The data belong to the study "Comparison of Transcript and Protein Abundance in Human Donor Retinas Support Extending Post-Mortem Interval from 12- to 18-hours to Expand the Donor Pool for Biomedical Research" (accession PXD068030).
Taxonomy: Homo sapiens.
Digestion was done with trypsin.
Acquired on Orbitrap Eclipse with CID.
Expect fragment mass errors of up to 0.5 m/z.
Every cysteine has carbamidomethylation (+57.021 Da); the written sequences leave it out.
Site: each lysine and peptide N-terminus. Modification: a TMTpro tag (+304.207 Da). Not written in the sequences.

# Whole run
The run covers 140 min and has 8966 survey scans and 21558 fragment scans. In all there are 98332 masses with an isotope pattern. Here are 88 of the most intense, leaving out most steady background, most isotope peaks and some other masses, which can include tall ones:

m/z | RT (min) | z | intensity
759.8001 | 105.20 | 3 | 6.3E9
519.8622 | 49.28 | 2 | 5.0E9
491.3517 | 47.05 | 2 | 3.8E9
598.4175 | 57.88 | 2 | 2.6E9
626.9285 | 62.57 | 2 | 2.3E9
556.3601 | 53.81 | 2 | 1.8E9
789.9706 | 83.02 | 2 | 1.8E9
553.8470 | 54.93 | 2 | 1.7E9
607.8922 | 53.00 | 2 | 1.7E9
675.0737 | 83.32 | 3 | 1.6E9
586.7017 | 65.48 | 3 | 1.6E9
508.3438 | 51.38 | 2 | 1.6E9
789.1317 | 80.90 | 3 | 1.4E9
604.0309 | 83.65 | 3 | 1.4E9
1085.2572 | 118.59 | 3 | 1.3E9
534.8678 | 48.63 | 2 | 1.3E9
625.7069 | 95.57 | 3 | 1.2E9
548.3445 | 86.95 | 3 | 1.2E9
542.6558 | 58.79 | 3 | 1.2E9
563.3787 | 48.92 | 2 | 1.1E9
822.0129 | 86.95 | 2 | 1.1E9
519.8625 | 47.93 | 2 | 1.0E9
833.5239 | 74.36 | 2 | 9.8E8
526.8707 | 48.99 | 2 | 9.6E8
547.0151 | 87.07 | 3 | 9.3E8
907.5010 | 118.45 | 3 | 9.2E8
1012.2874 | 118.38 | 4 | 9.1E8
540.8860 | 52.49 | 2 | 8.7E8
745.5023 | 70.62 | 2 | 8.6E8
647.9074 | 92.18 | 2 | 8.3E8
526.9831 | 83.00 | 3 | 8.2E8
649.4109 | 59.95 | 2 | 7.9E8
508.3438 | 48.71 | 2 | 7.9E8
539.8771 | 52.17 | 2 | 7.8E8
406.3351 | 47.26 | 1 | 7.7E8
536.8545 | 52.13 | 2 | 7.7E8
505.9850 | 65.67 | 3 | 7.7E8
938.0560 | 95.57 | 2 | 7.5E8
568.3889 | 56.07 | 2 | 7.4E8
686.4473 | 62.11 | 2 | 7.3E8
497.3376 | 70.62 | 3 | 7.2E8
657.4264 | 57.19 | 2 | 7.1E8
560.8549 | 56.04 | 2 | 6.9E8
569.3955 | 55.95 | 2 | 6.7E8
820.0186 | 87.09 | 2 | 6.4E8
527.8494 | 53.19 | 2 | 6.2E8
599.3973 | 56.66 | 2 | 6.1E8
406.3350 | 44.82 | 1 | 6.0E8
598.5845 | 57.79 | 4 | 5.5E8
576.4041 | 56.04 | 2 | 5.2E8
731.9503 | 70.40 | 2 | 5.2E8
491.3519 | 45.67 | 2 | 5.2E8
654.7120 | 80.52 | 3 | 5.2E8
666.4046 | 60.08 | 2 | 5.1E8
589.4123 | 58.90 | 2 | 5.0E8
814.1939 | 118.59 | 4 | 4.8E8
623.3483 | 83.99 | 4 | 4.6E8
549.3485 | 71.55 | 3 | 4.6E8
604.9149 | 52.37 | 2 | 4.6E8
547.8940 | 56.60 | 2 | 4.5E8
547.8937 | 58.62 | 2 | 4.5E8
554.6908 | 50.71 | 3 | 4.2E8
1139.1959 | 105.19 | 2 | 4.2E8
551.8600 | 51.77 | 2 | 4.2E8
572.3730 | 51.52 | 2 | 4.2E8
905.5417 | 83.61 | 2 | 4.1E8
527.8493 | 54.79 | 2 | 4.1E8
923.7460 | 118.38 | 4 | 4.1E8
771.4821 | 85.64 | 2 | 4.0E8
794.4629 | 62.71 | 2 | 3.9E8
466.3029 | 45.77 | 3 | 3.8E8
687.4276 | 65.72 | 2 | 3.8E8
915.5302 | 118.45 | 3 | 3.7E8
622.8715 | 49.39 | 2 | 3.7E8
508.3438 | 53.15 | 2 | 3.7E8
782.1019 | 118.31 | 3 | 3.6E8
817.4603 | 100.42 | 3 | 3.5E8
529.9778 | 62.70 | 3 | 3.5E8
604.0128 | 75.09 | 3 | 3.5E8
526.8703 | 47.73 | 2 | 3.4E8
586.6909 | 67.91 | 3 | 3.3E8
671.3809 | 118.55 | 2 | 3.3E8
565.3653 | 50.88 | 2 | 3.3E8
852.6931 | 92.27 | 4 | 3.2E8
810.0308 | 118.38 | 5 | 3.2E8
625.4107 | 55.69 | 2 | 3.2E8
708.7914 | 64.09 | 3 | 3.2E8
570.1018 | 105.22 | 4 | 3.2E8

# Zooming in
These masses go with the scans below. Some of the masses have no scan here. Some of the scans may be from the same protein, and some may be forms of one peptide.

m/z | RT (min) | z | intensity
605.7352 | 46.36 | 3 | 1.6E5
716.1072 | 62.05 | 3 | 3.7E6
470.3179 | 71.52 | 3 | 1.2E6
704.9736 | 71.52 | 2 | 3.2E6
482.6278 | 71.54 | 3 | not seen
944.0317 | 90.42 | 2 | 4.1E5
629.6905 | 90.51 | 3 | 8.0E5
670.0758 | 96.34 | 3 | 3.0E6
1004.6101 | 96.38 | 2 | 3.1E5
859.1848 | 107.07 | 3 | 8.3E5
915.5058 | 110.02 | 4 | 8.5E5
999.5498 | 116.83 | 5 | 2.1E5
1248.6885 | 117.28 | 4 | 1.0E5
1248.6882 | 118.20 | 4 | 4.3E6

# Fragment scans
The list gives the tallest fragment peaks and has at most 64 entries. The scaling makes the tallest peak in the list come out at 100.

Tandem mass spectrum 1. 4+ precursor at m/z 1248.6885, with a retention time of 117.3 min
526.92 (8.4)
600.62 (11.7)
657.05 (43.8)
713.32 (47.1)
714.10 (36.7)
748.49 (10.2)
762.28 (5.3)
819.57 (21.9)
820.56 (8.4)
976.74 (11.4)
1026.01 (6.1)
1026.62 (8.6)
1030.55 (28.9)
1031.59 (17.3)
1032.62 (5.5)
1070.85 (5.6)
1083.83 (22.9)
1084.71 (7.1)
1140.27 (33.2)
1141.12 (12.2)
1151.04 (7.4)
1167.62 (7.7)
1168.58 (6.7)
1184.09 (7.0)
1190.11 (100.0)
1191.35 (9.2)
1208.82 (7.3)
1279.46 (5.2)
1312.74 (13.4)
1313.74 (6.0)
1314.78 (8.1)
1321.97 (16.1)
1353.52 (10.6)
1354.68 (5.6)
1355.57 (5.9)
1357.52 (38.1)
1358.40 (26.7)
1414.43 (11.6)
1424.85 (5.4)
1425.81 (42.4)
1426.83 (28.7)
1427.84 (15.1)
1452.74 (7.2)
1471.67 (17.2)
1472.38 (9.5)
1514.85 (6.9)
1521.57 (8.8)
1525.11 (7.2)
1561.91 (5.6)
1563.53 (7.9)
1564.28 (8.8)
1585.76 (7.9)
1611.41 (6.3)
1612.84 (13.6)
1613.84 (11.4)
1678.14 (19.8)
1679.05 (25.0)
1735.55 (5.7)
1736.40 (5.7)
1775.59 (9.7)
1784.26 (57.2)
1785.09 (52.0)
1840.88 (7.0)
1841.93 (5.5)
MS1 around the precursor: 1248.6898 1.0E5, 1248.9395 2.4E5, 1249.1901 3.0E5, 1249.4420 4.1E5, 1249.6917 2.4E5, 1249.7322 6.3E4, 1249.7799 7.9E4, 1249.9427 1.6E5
Marked peaks: 526.92 (b_4^2); 600.62 (b_5^2); 657.05 (b_6^2); 713.32 (b_7^2); 748.49 (y_4); 762.28 (b_8^2); 819.57 (b_9^2); 976.74 (b_12^2 or y_15^2); 1026.01 (b_13^2); 1030.55 (y_7); 1031.59 (y_7 iso1); 1070.85 (y_17^2); 1083.83 (b_14^2); 1140.27 (b_15^2); 1167.62 (y_8); 1168.58 (y_8 iso1); 1190.11 (y_30^3); 1208.82 (y_19^2); 1312.74 (b_6); 1313.74 (b_6 iso1); 1353.52 (y_9); 1354.68 (y_9 iso1); 1357.52 (y_22^2); 1425.81 (b_7); 1452.74 (y_10); 1471.67 (y_24^2 or b_35^3); 1525.11 (y_36^3); 1585.76 (y_26^2); 1678.14 (y_28^2); 1679.05 (y_12); 1735.55 (y_29^2); 1784.26 (y_30^2); 1840.88 (y_31^2)
Shortlist: {"DKAEFILPN(+0.98)GQEVDLPISYLTSVSSLIVWHPANPAEK": "90%"}
Source protein: Microtubule-associated protein 1B (MAP1B, P46821)

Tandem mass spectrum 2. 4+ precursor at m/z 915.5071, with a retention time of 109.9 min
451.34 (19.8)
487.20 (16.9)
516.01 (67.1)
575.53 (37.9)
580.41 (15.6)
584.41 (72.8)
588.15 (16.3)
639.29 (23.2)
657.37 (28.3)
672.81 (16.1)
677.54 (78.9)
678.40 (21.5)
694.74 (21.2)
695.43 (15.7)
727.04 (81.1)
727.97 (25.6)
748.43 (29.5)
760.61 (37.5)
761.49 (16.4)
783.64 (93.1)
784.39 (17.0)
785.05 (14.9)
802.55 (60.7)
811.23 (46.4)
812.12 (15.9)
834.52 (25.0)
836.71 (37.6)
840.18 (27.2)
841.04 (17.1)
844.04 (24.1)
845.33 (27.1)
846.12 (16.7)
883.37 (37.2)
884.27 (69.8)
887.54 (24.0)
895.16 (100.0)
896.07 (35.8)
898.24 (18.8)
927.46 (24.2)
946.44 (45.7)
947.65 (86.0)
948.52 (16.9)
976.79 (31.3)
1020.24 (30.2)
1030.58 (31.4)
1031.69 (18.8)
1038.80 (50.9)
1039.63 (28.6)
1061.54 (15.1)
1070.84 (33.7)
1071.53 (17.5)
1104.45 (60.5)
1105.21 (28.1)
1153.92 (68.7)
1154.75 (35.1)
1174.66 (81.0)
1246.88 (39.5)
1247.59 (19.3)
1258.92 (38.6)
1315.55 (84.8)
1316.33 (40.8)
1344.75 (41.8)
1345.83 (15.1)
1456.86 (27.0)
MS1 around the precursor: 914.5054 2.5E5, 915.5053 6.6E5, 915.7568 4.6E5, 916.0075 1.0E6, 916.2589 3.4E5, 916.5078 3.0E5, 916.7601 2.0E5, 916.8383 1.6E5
Against scan 1, the neutral mass is about 1332.73 Da lighter. The peaks in common include that scan's y_4, y_7 and y_17^2.
Marked peaks: 451.34 (y_1); 516.01 (y_7^2); 580.41 (y_2); 584.41 (y_8^2); 677.54 (y_9^2); 727.04 (y_10^2); 748.43 (y_4); 783.64 (y_11^2); 840.18 (y_12^2); 895.16 (b_14-H2O^2); 927.46 (y_14^2); 946.44 (b_6); 947.65 (b_15^2); 976.79 (y_15^2); 1020.24 (y_16^2); 1030.58 (y_7); 1031.69 (y_7 iso1); 1038.80 (b_17-H2O^2); 1061.54 (y_17-H2O^2); 1070.84 (y_17^2); 1104.45 (b_18^2); 1153.92 (b_19^2); 1246.88 (b_20^2); 1315.55 (b_21^2)
Shortlist: {"GQEVDLPISYLTSVSSLIVWHPANPAEK": "99%"}
Source protein: Microtubule-associated protein 1B (MAP1B, P46821)

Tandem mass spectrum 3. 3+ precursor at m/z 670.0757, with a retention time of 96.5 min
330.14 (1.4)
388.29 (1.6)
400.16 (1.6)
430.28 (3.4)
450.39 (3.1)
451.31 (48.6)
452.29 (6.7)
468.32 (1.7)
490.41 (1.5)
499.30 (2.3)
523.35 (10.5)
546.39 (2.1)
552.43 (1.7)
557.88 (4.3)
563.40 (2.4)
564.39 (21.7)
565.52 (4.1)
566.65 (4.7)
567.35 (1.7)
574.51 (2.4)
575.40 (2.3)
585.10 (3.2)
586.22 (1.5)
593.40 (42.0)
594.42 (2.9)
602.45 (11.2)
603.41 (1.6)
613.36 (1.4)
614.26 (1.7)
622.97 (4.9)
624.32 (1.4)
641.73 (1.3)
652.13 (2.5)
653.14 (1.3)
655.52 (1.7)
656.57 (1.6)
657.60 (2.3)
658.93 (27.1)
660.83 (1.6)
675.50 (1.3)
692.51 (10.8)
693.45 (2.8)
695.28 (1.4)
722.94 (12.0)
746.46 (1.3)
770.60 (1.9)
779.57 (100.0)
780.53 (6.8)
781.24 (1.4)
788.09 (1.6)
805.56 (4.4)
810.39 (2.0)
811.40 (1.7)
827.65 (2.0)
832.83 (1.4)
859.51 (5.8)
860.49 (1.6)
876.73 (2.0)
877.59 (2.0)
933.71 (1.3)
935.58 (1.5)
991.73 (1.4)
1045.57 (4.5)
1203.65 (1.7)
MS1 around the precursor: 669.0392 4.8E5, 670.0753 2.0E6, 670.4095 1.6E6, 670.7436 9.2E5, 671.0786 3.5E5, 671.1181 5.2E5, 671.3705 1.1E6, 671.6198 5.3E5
Marked peaks: 451.31 (y_1); 452.29 (y_1 iso1); 523.35 (b_6^2); 546.39 (y_2-H2O); 557.88 (b_7-H2O^2); 564.39 (y_2); 565.52 (y_2 iso1); 593.40 (b_8-H2O^2); 602.45 (b_8^2); 622.97 (y_8-H2O^2); 658.93 (b_9^2); 692.51 (y_3); 693.45 (y_3 iso1); 722.94 (b_10^2); 779.57 (b_11^2); 805.56 (y_4); 1045.57 (b_6)
Shortlist: {"EALQLWSALQLK": "99%"}
Source protein: Ketosamine-3-kinase (FN3KRP, Q9HA64)

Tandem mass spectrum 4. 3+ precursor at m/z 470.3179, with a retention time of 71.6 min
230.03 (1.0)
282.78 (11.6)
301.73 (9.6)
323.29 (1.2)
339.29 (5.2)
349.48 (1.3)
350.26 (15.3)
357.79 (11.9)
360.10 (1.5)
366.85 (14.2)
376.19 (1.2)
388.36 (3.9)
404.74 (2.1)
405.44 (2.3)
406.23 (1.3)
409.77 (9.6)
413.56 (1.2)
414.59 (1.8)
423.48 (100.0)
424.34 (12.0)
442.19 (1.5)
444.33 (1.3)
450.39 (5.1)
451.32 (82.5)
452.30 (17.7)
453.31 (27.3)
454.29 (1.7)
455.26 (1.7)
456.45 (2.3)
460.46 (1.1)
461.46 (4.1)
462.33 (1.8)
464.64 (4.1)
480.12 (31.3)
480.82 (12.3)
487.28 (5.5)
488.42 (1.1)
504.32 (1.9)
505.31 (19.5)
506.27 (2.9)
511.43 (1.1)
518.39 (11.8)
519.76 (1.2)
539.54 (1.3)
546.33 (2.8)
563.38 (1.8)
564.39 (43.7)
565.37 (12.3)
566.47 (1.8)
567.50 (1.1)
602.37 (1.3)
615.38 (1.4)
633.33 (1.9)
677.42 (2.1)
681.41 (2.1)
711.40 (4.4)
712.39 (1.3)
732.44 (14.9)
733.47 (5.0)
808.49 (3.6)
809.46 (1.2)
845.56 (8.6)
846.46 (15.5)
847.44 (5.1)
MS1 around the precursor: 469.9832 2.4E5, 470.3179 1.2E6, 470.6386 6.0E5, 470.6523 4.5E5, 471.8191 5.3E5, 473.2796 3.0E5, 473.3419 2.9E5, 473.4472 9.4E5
Marked peaks: 282.78 (y_2^2); 339.29 (y_3^2); 357.79 (b_5-H2O^2); 366.85 (b_5^2); 423.48 (b_6^2); 451.32 (y_1); 452.30 (y_1 iso1); 480.12 (b_7^2); 518.39 (a_3); 546.33 (b_3); 564.39 (y_2); 565.37 (y_2 iso1); 677.42 (y_3); 732.44 (b_5); 733.47 (b_5 iso1); 845.56 (b_6); 846.46 (y_5-NH3); 847.44 (y_5-NH3 iso1)
Shortlist: {"AGLSVLLK": "99%"}
Source protein: GPI-anchor transamidase component PIGT (PIGT, Q969N2)

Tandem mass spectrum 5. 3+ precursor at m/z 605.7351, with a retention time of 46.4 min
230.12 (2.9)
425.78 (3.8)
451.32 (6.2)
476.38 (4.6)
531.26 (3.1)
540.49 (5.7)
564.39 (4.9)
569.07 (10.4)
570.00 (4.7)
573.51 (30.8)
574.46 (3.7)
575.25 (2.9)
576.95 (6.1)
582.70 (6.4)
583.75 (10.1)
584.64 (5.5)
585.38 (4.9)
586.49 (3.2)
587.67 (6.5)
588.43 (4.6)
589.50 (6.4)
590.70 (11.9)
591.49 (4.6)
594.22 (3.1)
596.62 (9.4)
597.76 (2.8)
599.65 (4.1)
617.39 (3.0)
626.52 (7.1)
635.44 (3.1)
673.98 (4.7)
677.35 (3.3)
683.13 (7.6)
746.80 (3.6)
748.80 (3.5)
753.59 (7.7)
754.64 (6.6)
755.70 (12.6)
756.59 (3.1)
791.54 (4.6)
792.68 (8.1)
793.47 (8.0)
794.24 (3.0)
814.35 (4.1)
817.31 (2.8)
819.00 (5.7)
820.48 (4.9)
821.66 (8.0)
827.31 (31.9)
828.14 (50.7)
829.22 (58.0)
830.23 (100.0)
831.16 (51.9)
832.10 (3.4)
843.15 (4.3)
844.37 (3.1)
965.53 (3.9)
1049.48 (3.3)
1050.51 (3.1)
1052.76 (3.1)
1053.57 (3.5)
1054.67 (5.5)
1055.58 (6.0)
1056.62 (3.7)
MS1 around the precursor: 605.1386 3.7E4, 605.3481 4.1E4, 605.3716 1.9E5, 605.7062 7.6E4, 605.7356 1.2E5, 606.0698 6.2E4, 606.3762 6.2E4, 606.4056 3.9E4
Marked peaks: 451.32 (y_1); 564.39 (y_2); 590.70 (b_5^2); 626.52 (b_6^2); 635.44 (y_3); 683.13 (b_7^2); 965.53 (y_6)
Shortlist: {"KITQTALK": "90%"}
Source protein: Lysophosphatidylcholine acyltransferase 2 (LPCAT2, Q7L5N7)

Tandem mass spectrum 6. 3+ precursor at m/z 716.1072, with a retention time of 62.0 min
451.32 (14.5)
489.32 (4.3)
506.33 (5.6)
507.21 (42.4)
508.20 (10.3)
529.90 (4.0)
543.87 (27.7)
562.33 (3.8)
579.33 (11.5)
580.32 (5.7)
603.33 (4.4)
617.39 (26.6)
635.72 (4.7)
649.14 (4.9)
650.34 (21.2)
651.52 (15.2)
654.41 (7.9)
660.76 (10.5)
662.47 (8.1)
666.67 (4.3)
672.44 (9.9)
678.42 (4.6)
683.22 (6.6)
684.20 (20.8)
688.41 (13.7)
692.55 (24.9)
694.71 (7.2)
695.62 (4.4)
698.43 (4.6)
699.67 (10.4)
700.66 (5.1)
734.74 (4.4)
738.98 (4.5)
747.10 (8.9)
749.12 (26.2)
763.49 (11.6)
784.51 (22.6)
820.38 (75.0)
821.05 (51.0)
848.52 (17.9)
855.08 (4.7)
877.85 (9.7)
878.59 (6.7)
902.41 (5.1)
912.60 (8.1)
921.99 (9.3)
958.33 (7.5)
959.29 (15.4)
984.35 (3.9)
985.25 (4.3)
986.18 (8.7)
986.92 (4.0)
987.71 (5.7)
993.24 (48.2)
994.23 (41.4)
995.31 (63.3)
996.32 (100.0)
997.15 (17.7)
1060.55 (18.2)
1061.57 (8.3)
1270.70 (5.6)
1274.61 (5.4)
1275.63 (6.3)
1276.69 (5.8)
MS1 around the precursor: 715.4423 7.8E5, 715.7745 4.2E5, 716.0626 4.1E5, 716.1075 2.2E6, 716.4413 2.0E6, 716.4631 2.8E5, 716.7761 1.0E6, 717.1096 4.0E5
Marked peaks: 451.32 (y_1); 507.21 (b_2); 508.20 (b_2 iso1); 543.87 (b_4^2); 562.33 (y_2-NH3); 579.33 (y_2); 580.32 (y_2 iso1); 635.72 (b_6^2); 650.34 (y_3); 654.41 (b_3); 692.55 (b_7^2); 747.10 (y_8^2); 749.12 (b_8^2); 763.49 (y_4); 784.51 (b_9^2); 820.38 (y_9^2); 848.52 (b_10^2); 877.85 (y_10^2); 1060.55 (y_7); 1061.57 (y_7 iso1); 1270.70 (b_6)
Shortlist: {"SN(+0.98)FKPSLLAQK": "95%"}
Source protein: AP-2 complex subunit mu (AP2M1, Q96CW1)

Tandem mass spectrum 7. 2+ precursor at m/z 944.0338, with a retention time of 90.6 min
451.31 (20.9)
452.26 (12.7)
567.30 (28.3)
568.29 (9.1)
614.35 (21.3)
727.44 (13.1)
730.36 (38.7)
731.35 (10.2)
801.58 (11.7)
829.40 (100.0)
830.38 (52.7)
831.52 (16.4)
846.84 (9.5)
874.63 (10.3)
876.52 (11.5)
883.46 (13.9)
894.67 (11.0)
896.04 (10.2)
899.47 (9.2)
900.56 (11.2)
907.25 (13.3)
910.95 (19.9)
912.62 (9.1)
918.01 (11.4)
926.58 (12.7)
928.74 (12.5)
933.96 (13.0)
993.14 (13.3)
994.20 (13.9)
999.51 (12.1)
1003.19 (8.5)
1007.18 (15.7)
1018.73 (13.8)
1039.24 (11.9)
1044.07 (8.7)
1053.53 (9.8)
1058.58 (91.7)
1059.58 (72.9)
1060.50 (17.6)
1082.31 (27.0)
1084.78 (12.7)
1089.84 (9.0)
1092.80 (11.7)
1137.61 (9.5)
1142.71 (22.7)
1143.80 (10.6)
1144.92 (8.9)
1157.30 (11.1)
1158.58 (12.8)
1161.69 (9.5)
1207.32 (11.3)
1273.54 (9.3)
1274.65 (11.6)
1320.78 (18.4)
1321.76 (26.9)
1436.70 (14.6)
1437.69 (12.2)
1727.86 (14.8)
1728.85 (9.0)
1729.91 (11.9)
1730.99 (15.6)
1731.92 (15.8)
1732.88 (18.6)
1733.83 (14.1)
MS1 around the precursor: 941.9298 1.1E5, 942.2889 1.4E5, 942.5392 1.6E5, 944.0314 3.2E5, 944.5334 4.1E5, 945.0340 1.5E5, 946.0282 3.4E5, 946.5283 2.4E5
Marked peaks: 451.31 (y_1); 452.26 (b_1); 567.30 (b_2); 568.29 (b_2 iso1); 614.35 (y_2); 727.44 (y_3); 730.36 (b_3); 731.35 (b_3 iso1); 829.40 (b_4); 830.38 (b_4 iso1); 874.63 (y_4); 926.58 (b_5); 1058.58 (y_6); 1059.58 (y_6 iso1); 1273.54 (b_8); 1320.78 (y_8); 1436.70 (b_9); 1437.69 (b_9 iso1)
Shortlist: {"FDYVPSFLYK": "99%"}
Source protein: Guanine nucleotide exchange protein SMCR8 (SMCR8, Q8TEV9)

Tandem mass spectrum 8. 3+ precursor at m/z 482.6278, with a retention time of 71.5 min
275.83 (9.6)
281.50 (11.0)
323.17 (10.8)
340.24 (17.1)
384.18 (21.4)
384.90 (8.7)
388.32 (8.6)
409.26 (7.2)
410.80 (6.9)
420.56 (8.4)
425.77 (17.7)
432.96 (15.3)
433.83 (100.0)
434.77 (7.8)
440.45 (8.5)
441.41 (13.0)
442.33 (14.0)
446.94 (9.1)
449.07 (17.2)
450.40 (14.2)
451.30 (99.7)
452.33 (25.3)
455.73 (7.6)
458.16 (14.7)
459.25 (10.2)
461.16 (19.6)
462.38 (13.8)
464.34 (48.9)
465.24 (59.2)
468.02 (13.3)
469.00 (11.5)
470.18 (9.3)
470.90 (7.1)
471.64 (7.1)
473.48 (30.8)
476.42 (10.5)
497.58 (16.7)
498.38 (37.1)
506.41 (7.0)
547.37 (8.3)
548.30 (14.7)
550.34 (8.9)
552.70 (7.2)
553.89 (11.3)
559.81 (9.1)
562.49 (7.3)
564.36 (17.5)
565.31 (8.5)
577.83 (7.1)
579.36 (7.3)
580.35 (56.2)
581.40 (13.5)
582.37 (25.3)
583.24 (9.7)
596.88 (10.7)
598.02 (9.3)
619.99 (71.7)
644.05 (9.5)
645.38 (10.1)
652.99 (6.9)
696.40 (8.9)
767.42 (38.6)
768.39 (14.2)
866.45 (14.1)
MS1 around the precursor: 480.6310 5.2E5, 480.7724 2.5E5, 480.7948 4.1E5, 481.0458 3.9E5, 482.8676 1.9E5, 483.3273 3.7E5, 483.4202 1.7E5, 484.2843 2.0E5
Marked peaks: 384.18 (b_4^2); 433.83 (b_5^2); 451.30 (y_1); 452.33 (y_1 iso1); 498.38 (b_6^2); 580.35 (y_2); 581.40 (y_2 iso1); 696.40 (b_3); 767.42 (b_4); 768.39 (b_4 iso1); 866.45 (b_5)
Shortlist: {"LMFAVEK": "98%"}
Source protein: Protein odr-4 homolog (ODR4, Q5SWX8)

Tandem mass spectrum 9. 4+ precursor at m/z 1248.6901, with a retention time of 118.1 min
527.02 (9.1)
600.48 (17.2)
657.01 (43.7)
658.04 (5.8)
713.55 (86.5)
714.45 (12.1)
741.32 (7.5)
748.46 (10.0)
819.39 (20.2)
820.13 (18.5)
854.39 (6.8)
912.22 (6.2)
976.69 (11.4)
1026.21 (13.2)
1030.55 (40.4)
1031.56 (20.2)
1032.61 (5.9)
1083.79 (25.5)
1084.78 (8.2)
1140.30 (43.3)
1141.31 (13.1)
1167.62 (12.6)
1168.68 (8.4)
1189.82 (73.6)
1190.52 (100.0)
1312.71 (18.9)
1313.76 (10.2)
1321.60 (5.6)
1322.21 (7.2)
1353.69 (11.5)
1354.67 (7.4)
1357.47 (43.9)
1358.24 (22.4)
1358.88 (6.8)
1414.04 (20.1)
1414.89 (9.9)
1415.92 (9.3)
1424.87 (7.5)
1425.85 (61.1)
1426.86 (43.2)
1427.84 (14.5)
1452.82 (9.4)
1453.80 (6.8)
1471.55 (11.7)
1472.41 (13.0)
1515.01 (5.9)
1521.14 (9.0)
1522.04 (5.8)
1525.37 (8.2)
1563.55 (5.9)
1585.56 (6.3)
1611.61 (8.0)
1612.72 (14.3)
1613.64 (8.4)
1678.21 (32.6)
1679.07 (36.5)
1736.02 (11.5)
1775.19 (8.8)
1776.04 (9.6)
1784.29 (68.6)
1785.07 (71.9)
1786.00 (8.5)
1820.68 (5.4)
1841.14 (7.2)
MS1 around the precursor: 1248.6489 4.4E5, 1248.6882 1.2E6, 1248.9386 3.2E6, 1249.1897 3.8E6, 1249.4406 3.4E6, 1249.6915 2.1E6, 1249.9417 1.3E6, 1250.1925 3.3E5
Same precursor as scan 1. Shared peaks include that scan's y_9, y_10, y_12, y_22^2, y_26^2, y_28^2, y_30^2 and y_30^3.
Marked peaks: 527.02 (b_4^2); 600.48 (b_5^2); 657.01 (b_6^2); 713.55 (b_7^2); 748.46 (y_4); 819.39 (b_9^2); 912.22 (b_11^2); 976.69 (b_12^2 or y_15^2); 1026.21 (b_13^2); 1030.55 (y_7); 1031.56 (y_7 iso1); 1083.79 (b_14^2); 1140.30 (b_15^2); 1167.62 (y_8); 1168.68 (y_8 iso1); 1189.82 (y_30^3); 1312.71 (b_6); 1313.76 (b_6 iso1); 1321.60 (b_30^3); 1353.69 (y_9); 1354.67 (y_9 iso1); 1357.47 (y_22^2); 1414.04 (y_23^2); 1425.85 (b_7); 1452.82 (y_10); 1453.80 (y_10 iso1); 1471.55 (y_24^2 or b_35^3); 1521.14 (y_25^2 or b_22^2); 1585.56 (y_26^2); 1678.21 (y_28^2); 1679.07 (y_12); 1784.29 (y_30^2)
Shortlist: {"DKAEFILPN(+0.98)GQEVDLPISYLTSVSSLIVWHPANPAEK": "90%"}
Source protein: Microtubule-associated protein 1B (MAP1B, P46821)

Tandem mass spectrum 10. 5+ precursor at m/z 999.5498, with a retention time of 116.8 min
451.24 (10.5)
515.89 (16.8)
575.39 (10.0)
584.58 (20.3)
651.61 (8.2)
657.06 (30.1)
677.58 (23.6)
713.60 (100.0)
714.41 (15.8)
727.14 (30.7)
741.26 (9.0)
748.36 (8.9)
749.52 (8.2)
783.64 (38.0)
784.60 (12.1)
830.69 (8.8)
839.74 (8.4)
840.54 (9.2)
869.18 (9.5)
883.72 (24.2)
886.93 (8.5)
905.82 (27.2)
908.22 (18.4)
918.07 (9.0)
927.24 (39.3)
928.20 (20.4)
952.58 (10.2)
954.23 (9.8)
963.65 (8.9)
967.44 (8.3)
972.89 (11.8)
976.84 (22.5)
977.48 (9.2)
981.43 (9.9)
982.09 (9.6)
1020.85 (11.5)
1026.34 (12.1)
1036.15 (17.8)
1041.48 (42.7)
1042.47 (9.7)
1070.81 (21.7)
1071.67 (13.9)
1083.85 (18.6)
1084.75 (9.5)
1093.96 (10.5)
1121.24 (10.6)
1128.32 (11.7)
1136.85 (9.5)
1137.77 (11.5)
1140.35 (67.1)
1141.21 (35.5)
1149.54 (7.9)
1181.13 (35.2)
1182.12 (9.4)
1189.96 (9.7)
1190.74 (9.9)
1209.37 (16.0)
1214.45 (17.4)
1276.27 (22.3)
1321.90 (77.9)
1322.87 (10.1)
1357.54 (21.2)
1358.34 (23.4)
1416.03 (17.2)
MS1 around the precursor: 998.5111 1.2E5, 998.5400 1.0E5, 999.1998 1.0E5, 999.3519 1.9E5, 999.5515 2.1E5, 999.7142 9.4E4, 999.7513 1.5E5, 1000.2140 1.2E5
Marked peaks: 451.24 (y_1); 515.89 (y_7^2); 584.58 (y_8^2); 657.06 (b_6^2); 677.58 (y_9^2); 713.60 (b_7^2); 727.14 (y_10^2); 748.36 (y_4); 783.64 (y_11^2); 883.72 (y_13^2); 927.24 (y_14^2); 976.84 (b_12^2 or y_15^2); 981.43 (y_24^3); 1026.34 (b_13^2); 1070.81 (y_17^2); 1083.85 (b_14^2); 1140.35 (b_15^2); 1149.54 (y_8-H2O); 1189.96 (y_30^3); 1357.54 (y_22^2)
Shortlist: {"DKAEFILPN(+0.98)GQEVDLPISYLTSVSSLIVWHPANPAEK with an M+2 precursor": "85%"}
Source protein: Microtubule-associated protein 1B (MAP1B, P46821)

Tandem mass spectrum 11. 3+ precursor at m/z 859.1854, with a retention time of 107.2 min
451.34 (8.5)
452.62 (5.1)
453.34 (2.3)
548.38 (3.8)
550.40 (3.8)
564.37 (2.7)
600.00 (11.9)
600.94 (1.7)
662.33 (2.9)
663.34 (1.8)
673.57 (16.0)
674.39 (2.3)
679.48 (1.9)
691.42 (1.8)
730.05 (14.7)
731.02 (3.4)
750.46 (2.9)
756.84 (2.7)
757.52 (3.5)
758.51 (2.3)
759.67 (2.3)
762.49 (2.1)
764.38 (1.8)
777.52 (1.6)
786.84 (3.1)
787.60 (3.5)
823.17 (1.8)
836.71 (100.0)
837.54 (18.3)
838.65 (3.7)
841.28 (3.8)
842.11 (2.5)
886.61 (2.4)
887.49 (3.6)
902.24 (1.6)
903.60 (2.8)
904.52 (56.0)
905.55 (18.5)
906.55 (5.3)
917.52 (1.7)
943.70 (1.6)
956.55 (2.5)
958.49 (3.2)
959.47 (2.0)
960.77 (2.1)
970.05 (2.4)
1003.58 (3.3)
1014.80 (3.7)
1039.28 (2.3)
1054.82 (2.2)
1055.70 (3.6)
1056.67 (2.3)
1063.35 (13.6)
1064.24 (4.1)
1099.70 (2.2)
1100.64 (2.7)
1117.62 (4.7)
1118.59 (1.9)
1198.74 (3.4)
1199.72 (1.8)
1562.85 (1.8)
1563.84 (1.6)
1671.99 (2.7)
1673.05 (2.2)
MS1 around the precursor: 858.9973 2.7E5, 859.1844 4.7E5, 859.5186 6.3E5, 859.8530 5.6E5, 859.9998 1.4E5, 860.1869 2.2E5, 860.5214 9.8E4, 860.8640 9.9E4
Marked peaks: 451.34 (y_1); 564.37 (y_2); 600.00 (b_9^2); 673.57 (b_10^2); 730.05 (b_11^2 or y_10-H2O^2); 836.71 (b_13^2); 886.61 (y_5-H2O); 887.49 (y_5-NH3); 904.52 (y_5); 905.55 (y_5 iso1); 1003.58 (y_6); 1063.35 (b_17^2); 1099.70 (b_8); 1100.64 (y_7-NH3); 1117.62 (y_7); 1118.59 (y_7 iso1); 1198.74 (b_9); 1199.72 (b_9 iso1); 1671.99 (b_13); 1673.05 (b_13 iso1)
Shortlist: {"LISPDLGVVFLNVPENLK": "90%"}
Source protein: Microtubule-associated protein 1B (MAP1B, P46821)

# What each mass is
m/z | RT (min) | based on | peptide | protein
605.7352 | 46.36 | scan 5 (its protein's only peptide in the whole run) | KITQTALK | LPCAT2 (rests on one peptide)
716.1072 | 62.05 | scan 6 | SN(+0.98)FKPSLLAQK | AP2M1
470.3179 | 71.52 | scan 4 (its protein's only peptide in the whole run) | AGLSVLLK | PIGT (rests on one peptide)
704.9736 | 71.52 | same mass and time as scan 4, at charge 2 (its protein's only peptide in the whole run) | AGLSVLLK | PIGT (rests on one peptide)
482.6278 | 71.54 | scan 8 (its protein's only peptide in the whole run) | LMFAVEK | ODR4 (rests on one peptide)
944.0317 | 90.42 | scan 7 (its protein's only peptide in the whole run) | FDYVPSFLYK | SMCR8 (rests on one peptide)
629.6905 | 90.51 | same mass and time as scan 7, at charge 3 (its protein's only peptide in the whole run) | FDYVPSFLYK | SMCR8 (rests on one peptide)
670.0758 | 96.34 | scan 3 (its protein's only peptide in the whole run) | EALQLWSALQLK | FN3KRP (rests on one peptide)
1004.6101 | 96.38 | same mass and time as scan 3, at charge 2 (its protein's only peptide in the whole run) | EALQLWSALQLK | FN3KRP (rests on one peptide)
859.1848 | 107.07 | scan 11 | LISPDLGVVFLNVPENLK | MAP1B
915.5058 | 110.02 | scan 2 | GQEVDLPISYLTSVSSLIVWHPANPAEK | MAP1B
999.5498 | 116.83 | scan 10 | DKAEFILPN(+0.98)GQEVDLPISYLTSVSSLIVWHPANPAEK with an M+2 precursor | MAP1B
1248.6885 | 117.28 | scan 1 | DKAEFILPN(+0.98)GQEVDLPISYLTSVSSLIVWHPANPAEK | MAP1B
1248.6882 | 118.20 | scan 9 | DKAEFILPN(+0.98)GQEVDLPISYLTSVSSLIVWHPANPAEK | MAP1B

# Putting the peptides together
- Scans 1, 2, 9, 10 and 11: 3 peptides of Microtubule-associated protein 1B (MAP1B, P46821). These scans cover residues 349-366 and 447-483 of its 2468 residues.